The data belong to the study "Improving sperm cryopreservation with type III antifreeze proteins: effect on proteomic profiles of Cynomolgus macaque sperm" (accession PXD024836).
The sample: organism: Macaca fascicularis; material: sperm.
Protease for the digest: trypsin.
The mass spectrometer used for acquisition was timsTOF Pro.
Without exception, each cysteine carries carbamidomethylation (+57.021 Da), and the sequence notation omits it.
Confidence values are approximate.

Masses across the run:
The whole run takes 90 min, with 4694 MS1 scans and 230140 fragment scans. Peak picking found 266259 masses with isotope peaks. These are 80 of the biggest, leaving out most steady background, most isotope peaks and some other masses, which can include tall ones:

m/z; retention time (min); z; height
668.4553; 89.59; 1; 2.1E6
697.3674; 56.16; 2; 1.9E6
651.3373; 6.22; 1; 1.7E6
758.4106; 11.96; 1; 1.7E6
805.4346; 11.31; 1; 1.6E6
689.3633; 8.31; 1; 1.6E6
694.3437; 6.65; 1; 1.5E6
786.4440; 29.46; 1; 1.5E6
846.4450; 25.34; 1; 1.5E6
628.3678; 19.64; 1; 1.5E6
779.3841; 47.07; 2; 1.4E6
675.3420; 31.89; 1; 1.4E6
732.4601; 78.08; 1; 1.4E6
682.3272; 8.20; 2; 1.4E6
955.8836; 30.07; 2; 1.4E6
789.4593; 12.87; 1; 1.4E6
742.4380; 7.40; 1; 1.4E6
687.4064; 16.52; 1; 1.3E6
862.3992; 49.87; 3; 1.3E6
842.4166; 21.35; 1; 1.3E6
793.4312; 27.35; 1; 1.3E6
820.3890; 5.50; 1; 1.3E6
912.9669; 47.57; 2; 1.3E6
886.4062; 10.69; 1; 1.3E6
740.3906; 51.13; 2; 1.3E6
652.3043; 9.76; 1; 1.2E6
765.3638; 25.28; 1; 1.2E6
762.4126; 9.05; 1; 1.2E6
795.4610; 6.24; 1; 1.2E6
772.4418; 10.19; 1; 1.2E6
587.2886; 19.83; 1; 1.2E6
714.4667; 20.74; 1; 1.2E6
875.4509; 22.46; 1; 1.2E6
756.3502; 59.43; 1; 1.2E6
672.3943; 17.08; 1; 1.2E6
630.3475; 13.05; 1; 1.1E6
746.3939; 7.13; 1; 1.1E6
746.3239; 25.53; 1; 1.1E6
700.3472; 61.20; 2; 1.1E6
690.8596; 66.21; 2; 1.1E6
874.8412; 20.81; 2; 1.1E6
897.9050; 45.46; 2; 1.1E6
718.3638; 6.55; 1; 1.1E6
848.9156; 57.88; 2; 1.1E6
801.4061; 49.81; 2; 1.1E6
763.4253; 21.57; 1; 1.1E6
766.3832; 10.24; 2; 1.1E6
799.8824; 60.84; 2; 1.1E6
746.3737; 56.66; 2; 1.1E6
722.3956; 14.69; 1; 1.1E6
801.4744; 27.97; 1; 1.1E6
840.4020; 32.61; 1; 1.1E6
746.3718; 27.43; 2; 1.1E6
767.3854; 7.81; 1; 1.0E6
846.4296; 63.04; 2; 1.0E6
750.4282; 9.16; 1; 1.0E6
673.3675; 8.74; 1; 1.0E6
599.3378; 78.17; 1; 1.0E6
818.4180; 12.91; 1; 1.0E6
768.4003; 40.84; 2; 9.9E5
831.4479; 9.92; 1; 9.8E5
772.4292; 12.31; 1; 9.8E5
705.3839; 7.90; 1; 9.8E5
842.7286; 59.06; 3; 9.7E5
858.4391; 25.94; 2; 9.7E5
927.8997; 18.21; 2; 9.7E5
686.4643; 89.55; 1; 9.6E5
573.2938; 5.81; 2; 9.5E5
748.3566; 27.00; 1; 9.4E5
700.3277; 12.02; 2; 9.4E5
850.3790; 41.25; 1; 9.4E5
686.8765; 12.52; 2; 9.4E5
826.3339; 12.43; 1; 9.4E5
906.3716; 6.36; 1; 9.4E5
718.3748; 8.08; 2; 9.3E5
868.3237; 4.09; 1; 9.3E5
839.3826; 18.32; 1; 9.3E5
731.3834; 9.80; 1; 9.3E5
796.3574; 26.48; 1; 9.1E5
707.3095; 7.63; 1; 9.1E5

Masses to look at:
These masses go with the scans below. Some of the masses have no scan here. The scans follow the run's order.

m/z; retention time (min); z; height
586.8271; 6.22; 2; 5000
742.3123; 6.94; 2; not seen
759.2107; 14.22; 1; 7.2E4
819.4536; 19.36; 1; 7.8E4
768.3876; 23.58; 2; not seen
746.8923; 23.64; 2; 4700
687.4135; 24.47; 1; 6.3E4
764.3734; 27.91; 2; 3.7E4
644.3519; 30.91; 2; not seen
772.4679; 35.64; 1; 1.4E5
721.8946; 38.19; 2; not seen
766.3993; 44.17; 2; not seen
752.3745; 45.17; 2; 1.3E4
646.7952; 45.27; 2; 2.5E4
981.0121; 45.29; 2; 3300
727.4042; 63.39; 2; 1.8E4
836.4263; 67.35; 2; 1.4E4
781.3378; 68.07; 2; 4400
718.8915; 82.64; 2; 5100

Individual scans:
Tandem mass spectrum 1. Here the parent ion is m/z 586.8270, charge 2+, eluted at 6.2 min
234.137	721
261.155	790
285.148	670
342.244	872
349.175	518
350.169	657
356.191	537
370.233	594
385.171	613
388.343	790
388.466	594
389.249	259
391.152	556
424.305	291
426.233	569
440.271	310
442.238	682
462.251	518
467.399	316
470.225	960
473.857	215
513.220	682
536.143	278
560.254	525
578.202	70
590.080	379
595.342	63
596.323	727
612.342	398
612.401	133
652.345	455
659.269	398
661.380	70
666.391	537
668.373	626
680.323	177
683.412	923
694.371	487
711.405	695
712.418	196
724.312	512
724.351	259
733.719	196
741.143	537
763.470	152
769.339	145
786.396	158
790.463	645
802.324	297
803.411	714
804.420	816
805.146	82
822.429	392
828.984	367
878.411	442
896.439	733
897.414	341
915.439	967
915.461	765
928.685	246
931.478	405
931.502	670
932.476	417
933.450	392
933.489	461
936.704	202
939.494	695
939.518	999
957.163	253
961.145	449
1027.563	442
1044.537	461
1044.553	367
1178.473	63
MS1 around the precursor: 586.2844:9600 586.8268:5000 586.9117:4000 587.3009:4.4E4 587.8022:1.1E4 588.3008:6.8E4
Match: KLQNQVLDSK
ID confidence: 99%
Peak assignments: 342.24 a3, 349.18 y3, 462.25 y4, 612.34 b5, 683.41 a6, 694.37 b6-NH3, 711.41 b6, 786.40 y7-NH3, 803.41 y7, 931.48 y8, 932.48 y8 iso1, 939.52 b8, 1044.55 y9

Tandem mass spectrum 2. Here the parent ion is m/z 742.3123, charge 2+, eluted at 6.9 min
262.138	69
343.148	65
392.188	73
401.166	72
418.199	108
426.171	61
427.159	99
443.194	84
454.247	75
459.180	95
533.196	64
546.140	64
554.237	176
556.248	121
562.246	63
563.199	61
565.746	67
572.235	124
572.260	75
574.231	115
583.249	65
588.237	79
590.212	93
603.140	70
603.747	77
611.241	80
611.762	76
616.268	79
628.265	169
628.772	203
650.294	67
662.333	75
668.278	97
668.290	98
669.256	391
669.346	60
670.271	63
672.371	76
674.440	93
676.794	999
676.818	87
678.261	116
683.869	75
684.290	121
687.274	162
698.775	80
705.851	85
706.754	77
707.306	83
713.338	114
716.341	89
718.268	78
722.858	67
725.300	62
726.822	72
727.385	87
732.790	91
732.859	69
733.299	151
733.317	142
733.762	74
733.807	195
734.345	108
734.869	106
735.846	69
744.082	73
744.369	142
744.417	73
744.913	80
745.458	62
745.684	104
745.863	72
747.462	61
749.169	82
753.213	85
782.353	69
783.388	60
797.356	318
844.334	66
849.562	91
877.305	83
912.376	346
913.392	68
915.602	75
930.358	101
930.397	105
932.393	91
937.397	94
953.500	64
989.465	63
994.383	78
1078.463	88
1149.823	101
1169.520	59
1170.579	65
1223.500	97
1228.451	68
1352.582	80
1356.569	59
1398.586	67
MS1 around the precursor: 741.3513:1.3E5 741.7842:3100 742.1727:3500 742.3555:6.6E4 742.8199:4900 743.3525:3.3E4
Match: MPNTQDKDYEDK
ID confidence: 99%
Peak assignments: 262.14 y2, 343.15 b3, 426.17 b4-H2O, 427.16 b4-NH3, 459.18 internal NTQD, 554.24 y4, 562.25 y9-H2O²⁺, 572.26 b5, 611.76 b10²⁺, 628.27 y10²⁺, 628.77 y10²⁺ iso1, 668.29 y11-NH3²⁺, 669.26 b6-H2O, 676.79 y11²⁺, 687.27 b6, 733.32 precursor-H2O²⁺, 733.81 precursor-NH3²⁺, 797.36 y6, 912.38 b8-H2O, 930.40 b8, 1352.58 y11

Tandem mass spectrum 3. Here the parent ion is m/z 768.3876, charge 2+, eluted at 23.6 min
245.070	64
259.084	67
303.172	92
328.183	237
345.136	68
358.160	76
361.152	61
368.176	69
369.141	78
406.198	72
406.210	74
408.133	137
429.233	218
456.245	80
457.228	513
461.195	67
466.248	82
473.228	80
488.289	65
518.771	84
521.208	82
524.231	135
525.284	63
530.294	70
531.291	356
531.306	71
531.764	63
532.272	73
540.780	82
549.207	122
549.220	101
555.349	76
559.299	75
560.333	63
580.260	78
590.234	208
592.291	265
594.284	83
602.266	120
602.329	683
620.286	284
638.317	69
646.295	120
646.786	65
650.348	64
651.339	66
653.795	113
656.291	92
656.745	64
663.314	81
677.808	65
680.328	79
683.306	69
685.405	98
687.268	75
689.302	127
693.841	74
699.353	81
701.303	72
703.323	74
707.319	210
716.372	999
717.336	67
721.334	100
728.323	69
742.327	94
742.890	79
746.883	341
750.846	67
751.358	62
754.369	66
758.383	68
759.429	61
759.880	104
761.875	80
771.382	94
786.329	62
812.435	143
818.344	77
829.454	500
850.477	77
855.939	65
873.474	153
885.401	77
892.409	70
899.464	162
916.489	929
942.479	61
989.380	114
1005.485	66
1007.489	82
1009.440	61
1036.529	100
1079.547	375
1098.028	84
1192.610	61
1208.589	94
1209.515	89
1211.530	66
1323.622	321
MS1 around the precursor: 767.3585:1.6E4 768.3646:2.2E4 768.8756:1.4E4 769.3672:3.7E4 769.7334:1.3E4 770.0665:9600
Match: LVDEYSLNAGK[Carbamyl]QR
ID confidence: 90%
Peak assignments: 303.17 y2, 328.18 b3, 408.13 internal DEY, 429.23 a4, 457.23 b4, 531.29 y4, 531.76 y9-NH3²⁺, 592.29 a5, 602.27 b5-H2O, 602.33 y5, 620.29 b5, 653.80 y11-NH3²⁺, 689.30 b6-H2O, 699.35 y6-NH3, 703.32 y12-NH3²⁺, 707.32 b6, 716.37 y6, 759.88 precursor-NH3²⁺, 812.44 y7-NH3, 829.45 y7, 899.46 y8-NH3, 916.49 y8, 1005.49 b9, 1079.55 y9, 1208.59 y10, 1323.62 y11

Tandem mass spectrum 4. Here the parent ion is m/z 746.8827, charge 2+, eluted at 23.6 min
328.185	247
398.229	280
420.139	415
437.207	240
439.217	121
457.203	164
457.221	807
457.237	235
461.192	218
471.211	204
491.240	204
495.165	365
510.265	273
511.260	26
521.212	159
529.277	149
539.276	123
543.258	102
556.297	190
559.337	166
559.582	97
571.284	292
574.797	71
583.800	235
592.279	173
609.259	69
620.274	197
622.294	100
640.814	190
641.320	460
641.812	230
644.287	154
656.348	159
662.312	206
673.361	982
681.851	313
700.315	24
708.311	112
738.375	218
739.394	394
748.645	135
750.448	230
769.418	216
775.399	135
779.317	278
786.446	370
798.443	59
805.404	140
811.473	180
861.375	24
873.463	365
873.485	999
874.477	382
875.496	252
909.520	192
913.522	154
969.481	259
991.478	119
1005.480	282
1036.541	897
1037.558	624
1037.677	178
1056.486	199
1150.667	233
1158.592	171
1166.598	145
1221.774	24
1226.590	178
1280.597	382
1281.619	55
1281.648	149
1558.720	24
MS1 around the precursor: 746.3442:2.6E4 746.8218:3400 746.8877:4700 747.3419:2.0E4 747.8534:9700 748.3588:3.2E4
Against scan 3, the neutral mass is about 43.01 Da lighter. Recurring here: that scan's b3, b4 and b9. Moved by the same mass: scan 3's y6 to 673.36, y7 to 786.45, y8 to 873.49, y9 to 1036.54, y11 to 1280.60.
Match: LVDEYSLNAGKQR
ID confidence: 99%
Peak assignments: 328.19 b3, 439.22 b4-H2O, 457.24 b4, 495.17 internal DEYS, 510.27 y9-NH3²⁺, 559.34 y5, 574.80 y10-NH3²⁺, 640.81 y11²⁺, 656.35 y6-NH3, 673.36 y6, 738.38 precursor-NH3²⁺, 769.42 y7-NH3, 786.45 y7, 873.49 y8, 1005.48 b9, 1036.54 y9, 1280.60 y11

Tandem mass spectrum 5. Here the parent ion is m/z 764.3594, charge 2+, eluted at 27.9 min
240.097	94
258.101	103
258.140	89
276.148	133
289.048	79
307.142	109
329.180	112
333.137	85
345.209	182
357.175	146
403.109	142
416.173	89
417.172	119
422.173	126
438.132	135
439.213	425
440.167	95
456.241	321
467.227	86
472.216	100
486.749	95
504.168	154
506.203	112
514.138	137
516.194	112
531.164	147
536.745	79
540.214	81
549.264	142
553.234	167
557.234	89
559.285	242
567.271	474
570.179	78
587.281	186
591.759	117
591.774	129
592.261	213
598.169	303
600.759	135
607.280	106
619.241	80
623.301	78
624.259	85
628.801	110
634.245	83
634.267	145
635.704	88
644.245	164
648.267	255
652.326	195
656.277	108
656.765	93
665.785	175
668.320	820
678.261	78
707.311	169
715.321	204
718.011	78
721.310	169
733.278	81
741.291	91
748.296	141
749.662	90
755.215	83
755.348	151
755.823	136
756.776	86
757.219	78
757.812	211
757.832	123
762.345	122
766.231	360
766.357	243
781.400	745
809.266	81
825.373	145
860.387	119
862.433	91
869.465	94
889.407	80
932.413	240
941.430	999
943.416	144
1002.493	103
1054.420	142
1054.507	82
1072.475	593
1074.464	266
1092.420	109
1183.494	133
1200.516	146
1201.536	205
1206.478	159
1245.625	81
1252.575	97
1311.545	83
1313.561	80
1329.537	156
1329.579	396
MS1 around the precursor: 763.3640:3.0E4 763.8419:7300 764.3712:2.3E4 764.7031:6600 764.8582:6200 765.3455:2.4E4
Match: VVEQMCITQYEK
ID confidence: 99%
Peak assignments: 258.14 y2-H2O, 276.15 y2, 357.18 internal VEQ, 439.21 y3, 456.24 b4, 506.20 internal MCIT, 536.75 y8²⁺, 549.26 y4-H2O, 559.29 a5, 567.27 y4, 587.28 b5, 591.77 y9-H2O²⁺, 592.26 y9-NH3²⁺, 600.76 y9²⁺, 656.28 y10-H2O²⁺, 656.77 y10-NH3²⁺, 668.32 y5, 755.35 precursor-H2O²⁺, 781.40 y6, 860.39 b7, 941.43 y7, 943.42 b8-H2O, 1072.48 y8, 1183.49 y9-NH3, 1200.52 y9, 1252.58 b10, 1311.55 y10-H2O, 1329.58 y10

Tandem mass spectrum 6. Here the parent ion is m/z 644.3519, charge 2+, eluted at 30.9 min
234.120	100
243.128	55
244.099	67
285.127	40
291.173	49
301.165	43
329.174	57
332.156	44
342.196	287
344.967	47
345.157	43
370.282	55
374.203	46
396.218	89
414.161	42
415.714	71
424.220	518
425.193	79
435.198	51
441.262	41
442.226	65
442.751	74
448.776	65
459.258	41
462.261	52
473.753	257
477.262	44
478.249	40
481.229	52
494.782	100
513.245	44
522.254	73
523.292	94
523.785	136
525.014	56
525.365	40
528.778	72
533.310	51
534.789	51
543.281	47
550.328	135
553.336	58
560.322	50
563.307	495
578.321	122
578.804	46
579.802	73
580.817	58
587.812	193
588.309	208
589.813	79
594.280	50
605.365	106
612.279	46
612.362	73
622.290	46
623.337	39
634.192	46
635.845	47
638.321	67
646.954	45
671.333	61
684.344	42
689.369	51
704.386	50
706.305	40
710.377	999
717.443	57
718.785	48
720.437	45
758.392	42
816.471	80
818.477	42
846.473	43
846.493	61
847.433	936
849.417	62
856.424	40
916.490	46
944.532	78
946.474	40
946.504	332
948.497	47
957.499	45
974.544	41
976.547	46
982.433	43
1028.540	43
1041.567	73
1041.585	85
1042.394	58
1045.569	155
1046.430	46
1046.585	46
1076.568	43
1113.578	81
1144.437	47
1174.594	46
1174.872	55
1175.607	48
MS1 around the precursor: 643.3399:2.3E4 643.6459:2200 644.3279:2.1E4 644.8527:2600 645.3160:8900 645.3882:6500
Match: IEVVHFTSLSR
ID confidence: 99%
Peak assignments: 243.13 b2, 342.20 b3, 415.71 y7-NH3²⁺, 424.22 y7²⁺, 441.26 b4, 462.26 y4, 473.75 y8²⁺, 523.29 y9²⁺, 550.33 a5, 560.32 b5-H2O, 563.31 y5, 578.32 b5, 578.80 y10-H2O²⁺, 587.81 y10²⁺, 588.31 y10²⁺ iso1, 635.85 precursor-NH3²⁺, 710.38 y6, 847.43 y7, 946.50 y8, 1028.54 y9-NH3, 1045.57 y9, 1113.58 b10, 1174.59 y10, 1175.61 y10 iso1

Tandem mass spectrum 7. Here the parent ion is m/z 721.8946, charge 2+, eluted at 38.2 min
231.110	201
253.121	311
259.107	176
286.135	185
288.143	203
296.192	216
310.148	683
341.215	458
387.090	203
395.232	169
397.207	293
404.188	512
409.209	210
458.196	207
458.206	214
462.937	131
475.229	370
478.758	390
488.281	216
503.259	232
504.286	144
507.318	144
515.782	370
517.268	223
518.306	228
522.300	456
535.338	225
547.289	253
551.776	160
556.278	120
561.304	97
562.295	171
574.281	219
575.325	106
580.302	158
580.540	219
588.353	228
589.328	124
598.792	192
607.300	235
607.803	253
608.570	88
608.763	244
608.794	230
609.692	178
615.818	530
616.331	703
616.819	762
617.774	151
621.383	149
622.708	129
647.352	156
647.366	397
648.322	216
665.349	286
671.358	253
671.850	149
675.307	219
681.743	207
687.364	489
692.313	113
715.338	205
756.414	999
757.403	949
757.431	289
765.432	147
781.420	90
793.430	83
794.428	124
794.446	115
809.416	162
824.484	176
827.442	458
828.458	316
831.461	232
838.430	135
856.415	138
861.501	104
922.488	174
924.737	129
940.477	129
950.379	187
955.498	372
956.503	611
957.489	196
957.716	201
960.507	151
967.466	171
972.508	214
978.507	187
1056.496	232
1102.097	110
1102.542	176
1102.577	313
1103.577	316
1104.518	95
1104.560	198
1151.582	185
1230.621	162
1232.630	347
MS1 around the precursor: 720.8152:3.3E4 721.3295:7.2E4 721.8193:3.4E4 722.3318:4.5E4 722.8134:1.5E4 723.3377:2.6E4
Match: LVQFQAPHLVGPH
ID confidence: 99%
Peak assignments: 310.15 y3, 341.22 b3, 404.19 internal QFQ, 409.21 y4, 488.28 b4, 503.26 internal VQFQ, 504.29 internal PHLVG, 522.30 y5, 607.30 y11-NH3²⁺, 607.80 y11-NH3²⁺ iso1, 615.82 y11²⁺, 616.33 b5, 665.35 y12²⁺, 687.36 b6, 756.41 y7, 827.44 y8, 955.50 y9, 1102.58 y10, 1103.58 y10 iso1, 1230.62 y11

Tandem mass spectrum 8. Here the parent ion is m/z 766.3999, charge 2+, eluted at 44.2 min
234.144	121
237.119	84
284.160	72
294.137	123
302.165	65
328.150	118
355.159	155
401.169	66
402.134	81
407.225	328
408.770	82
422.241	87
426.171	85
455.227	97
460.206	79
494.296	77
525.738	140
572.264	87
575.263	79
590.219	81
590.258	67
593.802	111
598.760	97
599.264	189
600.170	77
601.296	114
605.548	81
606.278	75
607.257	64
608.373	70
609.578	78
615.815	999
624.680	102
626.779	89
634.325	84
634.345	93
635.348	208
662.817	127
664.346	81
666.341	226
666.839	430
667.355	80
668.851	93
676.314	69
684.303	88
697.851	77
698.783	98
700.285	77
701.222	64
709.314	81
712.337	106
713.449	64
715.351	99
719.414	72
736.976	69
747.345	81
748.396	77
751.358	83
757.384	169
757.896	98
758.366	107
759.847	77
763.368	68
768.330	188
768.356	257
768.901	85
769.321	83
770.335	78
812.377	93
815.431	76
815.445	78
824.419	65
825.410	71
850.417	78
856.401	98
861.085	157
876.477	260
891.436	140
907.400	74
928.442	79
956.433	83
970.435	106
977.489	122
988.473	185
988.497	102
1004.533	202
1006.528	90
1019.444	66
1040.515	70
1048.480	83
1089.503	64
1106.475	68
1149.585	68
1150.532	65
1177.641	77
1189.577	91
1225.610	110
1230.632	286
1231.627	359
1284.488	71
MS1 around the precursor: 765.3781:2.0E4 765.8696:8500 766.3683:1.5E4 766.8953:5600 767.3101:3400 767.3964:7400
Match: SLTPEQIENIYPK
ID confidence: 99%
Peak assignments: 284.16 b3-H2O, 302.17 b3, 328.15 internal TPE, 355.16 internal PEQ, 407.23 y3, 615.82 y10²⁺, 634.35 y5, 666.34 y11²⁺, 757.38 precursor-H2O²⁺, 757.90 precursor-NH3²⁺, 876.48 y7, 1004.53 y8, 1230.63 y10, 1231.63 y10 iso1

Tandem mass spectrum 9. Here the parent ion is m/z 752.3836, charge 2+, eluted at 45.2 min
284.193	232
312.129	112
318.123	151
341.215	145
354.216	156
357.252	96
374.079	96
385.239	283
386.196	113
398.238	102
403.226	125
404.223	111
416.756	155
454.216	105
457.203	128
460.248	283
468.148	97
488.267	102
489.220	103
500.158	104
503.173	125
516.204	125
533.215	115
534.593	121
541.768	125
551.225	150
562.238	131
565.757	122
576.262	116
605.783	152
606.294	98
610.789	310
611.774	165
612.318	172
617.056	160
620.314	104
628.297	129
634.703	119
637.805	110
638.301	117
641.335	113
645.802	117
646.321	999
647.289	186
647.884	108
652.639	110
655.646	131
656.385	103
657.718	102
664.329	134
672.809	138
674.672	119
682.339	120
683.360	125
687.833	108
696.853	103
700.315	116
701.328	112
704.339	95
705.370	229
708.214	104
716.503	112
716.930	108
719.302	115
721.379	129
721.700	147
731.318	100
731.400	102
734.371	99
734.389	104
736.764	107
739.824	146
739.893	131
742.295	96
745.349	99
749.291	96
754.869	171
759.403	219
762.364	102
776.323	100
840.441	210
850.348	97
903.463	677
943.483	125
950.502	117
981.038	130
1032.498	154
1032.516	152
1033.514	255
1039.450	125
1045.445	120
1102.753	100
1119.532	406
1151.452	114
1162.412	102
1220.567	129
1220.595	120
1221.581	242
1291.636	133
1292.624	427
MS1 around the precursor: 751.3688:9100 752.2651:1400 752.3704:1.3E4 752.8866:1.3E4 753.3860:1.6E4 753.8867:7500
Match: IVATSEGSLWGLDR
ID confidence: 99%
Peak assignments: 284.19 b3, 385.24 b4, 386.20 y3-NH3, 403.23 y3, 460.25 y4, 610.79 y11²⁺, 637.81 y12-NH3²⁺, 638.30 y12-NH3²⁺ iso1, 646.32 y5, 759.40 y6, 840.44 b9-H2O, 903.46 y8, 1032.52 y9, 1119.53 y10, 1220.60 y11, 1291.64 y12

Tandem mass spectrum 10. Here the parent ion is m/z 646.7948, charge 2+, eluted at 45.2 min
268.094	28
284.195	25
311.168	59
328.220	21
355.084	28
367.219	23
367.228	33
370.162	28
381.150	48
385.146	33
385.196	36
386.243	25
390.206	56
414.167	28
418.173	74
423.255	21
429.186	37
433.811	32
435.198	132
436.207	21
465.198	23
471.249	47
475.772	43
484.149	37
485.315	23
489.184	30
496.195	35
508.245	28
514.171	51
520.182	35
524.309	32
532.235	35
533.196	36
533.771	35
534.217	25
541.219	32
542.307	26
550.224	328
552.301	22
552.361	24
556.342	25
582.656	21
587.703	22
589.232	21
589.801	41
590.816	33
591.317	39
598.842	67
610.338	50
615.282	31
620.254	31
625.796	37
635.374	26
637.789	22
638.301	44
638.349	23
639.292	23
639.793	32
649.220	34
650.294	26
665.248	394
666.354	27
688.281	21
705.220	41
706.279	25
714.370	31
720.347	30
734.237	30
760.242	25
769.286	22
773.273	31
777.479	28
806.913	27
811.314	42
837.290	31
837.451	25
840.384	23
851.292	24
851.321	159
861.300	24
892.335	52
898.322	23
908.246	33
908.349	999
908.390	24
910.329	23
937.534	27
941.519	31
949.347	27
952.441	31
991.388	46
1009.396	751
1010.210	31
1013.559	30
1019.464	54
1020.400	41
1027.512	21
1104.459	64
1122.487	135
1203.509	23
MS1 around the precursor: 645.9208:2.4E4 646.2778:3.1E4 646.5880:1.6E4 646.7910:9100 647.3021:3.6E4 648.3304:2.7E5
Match: GLITGWDDMER
ID confidence: 99%
Peak assignments: 284.20 b3, 328.22 internal LIT, 367.23 b4-H2O, 418.17 y3-NH3, 435.20 y3, 496.20 y8-H2O²⁺, 533.20 y4-NH3, 550.22 y4, 610.34 b6-H2O, 637.79 precursor-H2O²⁺, 665.25 y5, 840.38 b8-H2O, 851.32 y6, 908.35 y7, 991.39 y8-H2O, 1009.40 y8, 1104.46 y9-H2O, 1122.49 y9

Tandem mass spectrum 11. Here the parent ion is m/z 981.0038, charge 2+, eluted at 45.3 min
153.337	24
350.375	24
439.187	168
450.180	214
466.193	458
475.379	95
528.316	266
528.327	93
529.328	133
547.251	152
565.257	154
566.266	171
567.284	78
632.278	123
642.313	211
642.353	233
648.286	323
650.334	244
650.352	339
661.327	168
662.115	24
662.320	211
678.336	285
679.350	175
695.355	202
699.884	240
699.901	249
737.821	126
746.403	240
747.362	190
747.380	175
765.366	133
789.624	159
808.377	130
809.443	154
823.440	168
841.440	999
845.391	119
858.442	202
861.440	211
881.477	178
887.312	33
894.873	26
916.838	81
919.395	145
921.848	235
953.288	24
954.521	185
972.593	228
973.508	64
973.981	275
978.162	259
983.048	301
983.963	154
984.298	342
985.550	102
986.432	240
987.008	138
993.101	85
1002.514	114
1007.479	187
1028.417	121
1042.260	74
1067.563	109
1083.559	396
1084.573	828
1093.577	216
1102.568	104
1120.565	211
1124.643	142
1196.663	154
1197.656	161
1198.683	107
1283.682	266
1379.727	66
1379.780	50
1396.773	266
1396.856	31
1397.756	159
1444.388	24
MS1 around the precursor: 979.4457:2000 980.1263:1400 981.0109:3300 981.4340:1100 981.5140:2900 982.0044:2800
Match: STNYVLSIELPTDRPQK
ID confidence: 99%
Peak assignments: 466.19 b4, 528.33 y4, 547.25 b5-H2O, 565.26 b5, 567.28 internal PTDRP, 642.35 y11²⁺, 661.33 b6-NH3, 678.34 b6, 747.36 b7-H2O, 765.37 b7, 823.44 y7-H2O, 841.44 y7, 861.44 b8-NH3, 954.52 y8, 1007.48 b9, 1083.56 y9, 1102.57 b10-H2O, 1120.57 b10, 1196.66 y10, 1197.66 y10 iso1, 1283.68 y11, 1379.73 y12-NH3, 1396.77 y12

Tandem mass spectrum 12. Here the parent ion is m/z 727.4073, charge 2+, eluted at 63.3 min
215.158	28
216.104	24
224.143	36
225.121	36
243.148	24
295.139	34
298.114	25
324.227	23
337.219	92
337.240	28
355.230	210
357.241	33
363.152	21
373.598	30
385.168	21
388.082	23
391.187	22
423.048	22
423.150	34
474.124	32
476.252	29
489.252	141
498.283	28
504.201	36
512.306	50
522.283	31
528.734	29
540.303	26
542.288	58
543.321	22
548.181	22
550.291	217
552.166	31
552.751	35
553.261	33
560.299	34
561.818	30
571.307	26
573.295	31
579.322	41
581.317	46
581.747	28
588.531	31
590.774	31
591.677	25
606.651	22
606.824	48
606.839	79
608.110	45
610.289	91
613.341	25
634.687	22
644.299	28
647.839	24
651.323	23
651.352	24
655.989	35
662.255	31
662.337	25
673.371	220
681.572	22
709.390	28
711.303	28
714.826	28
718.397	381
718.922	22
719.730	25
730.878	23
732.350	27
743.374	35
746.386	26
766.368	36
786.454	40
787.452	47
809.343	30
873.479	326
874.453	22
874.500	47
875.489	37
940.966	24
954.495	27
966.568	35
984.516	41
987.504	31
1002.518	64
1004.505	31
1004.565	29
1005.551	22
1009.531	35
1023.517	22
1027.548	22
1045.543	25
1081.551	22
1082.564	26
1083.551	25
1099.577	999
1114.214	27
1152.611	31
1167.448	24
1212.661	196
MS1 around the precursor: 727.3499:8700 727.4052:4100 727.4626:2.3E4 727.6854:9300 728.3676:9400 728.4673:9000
Match: QIIPESLLAWQR
ID confidence: 99%
Peak assignments: 225.12 b2-NH3, 324.23 internal IIP, 337.22 b3-H2O, 355.23 b3, 489.25 y3, 550.29 y9²⁺, 606.84 y10²⁺, 651.32 b6-NH3, 673.37 y5, 718.40 precursor-H2O²⁺, 786.45 y6, 873.48 y7, 984.52 y8-H2O, 1002.52 y8, 1099.58 y9, 1212.66 y10

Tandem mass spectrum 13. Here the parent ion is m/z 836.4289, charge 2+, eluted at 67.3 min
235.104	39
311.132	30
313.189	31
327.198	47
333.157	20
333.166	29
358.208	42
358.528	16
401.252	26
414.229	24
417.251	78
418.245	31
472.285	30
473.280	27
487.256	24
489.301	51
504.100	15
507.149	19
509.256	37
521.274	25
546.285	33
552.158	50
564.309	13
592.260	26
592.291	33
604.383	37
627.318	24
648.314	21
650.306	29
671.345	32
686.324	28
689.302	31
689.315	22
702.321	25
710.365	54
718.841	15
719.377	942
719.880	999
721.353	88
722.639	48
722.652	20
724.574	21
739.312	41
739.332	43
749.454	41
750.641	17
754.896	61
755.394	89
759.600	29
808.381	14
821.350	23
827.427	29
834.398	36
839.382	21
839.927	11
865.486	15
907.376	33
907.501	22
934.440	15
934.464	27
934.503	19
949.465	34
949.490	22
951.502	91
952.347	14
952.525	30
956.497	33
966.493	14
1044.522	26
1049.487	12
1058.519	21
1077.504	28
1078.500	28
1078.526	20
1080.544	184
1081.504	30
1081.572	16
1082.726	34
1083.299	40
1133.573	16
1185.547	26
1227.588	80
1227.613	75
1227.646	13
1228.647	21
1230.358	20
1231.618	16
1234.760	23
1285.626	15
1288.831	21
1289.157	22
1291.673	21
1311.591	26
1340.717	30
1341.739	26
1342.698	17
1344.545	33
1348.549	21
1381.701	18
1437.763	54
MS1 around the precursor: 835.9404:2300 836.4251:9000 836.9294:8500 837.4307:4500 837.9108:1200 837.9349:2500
Match: YAPIFESDFIQITK
ID confidence: 99%
Peak assignments: 235.10 b2, 358.21 internal PIF, 472.29 y4-NH3, 489.30 y4, 710.37 y12-H2O²⁺, 719.38 y12²⁺, 719.88 y12²⁺ iso1, 721.35 b6, 749.45 y6, 754.90 y13²⁺, 755.39 y13²⁺ iso1, 808.38 b7, 827.43 precursor-H2O²⁺, 934.50 y8-NH3, 951.50 y8, 1080.54 y9, 1227.61 y10, 1311.59 b11, 1340.72 y11, 1437.76 y12

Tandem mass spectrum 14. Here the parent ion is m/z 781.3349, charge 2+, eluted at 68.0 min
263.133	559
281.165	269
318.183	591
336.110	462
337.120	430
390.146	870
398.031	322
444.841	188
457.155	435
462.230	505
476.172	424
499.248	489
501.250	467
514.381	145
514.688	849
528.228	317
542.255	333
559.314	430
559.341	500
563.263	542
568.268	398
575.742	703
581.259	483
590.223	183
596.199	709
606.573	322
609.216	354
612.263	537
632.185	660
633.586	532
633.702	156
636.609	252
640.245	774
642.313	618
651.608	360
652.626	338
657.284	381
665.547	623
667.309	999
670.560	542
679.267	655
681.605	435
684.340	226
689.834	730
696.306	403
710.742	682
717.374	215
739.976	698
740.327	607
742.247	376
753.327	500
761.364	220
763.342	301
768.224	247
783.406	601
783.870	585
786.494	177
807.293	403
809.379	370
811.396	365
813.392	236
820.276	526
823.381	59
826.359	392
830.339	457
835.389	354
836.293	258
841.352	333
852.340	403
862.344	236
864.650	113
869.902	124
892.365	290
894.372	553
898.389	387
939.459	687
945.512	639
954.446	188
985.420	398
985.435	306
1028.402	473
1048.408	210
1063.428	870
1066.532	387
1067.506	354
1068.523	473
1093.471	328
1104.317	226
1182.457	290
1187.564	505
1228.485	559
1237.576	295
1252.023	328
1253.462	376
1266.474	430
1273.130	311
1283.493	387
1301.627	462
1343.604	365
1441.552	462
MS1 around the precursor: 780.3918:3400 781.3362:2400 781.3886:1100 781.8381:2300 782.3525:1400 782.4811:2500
Match: INENADGSFDYGLF
ID confidence: 60%
Not ruled out: other 40%
Peak assignments: 499.25 y4, 542.26 b5, 640.25 b6-NH3, 657.28 b6, 696.31 b7-H2O, 761.36 y6, 1063.43 b10, 1266.47 b12-NH3, 1283.49 b12

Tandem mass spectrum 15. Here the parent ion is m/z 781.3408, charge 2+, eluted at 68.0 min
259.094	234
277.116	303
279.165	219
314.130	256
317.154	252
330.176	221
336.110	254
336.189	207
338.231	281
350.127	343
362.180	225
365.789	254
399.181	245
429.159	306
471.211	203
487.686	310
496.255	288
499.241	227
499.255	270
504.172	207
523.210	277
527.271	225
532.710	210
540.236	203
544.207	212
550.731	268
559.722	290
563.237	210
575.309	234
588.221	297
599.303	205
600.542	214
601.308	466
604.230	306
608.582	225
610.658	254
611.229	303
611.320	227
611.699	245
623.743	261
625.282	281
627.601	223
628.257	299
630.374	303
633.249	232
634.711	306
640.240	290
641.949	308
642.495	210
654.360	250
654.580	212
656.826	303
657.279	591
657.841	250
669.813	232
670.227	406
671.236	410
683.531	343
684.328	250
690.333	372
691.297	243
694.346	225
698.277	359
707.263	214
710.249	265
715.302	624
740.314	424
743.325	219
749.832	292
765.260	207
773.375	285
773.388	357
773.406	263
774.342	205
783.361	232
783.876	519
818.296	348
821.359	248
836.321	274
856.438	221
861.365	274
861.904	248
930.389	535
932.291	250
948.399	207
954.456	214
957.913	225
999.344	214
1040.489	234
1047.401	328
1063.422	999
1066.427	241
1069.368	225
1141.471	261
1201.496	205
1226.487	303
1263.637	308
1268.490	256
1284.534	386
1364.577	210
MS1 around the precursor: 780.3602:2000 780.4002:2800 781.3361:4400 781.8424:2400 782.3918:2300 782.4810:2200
Match: INENADGSFDYGLF
ID confidence: 70%
Not ruled out: other 30%
Peak assignments: 279.17 y2, 336.19 y3, 471.21 b4, 499.26 y4, 657.28 b6, 930.39 b9-H2O, 948.40 b9, 1063.42 b10, 1226.49 b11

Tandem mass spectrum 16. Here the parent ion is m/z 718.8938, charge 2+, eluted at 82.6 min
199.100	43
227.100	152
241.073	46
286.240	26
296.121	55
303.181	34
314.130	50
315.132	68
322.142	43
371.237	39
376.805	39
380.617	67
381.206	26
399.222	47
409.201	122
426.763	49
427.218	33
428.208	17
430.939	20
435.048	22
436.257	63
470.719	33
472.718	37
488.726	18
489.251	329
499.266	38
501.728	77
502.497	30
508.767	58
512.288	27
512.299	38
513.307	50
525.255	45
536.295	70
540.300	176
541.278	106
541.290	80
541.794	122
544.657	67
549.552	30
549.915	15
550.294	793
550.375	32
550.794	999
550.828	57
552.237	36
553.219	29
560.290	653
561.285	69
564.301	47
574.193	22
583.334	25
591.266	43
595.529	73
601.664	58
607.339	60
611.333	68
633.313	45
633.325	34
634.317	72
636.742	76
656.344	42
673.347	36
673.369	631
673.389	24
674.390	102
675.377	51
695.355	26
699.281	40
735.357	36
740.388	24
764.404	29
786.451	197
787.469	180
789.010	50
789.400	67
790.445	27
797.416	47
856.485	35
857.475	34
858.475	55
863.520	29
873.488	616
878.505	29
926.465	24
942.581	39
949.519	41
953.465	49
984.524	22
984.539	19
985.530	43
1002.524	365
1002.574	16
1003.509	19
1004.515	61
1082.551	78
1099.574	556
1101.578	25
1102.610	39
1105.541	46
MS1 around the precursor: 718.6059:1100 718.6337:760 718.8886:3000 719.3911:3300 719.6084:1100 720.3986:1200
Relative to scan 12, the neutral mass is about 17.03 Da lighter. Recurring here: that scan's y3, y5, y6, y7, y8, y9 and y9²⁺.
Match: [Gln->pyro-Glu]-QIIPESLLAWQR
ID confidence: 99%
Peak assignments: 227.10 internal PE, 296.12 internal PES-H2O, 303.18 y2, 314.13 internal PES, 489.25 y3, 540.30 internal PESLL, 541.29 y9-H2O²⁺, 550.29 y9²⁺, 550.79 y9²⁺ iso1, 560.29 y4, 564.30 b5, 611.33 internal PESLLA, 633.33 b6-H2O, 656.34 y5-NH3, 673.37 y5, 764.40 b7, 786.45 y6, 873.49 y7, 984.52 y8-H2O, 1002.52 y8, 1082.55 y9-NH3, 1099.57 y9

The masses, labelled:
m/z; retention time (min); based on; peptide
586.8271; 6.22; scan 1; KLQNQVLDSK
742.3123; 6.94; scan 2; MPNTQDKDYEDK
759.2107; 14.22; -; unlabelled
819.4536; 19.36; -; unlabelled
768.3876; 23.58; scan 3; LVDEYSLNAGK[Carbamyl]QR
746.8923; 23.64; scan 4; LVDEYSLNAGKQR
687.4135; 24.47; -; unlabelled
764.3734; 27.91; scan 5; VVEQMCITQYEK
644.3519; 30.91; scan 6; IEVVHFTSLSR
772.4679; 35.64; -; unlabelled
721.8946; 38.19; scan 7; LVQFQAPHLVGPH
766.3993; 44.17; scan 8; SLTPEQIENIYPK
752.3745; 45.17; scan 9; IVATSEGSLWGLDR
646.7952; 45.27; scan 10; GLITGWDDMER
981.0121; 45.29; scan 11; STNYVLSIELPTDRPQK
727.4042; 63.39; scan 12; QIIPESLLAWQR
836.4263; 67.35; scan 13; YAPIFESDFIQITK
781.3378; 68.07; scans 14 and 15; INENADGSFDYGLF (uncertain)
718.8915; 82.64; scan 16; [Gln->pyro-Glu]-QIIPESLLAWQR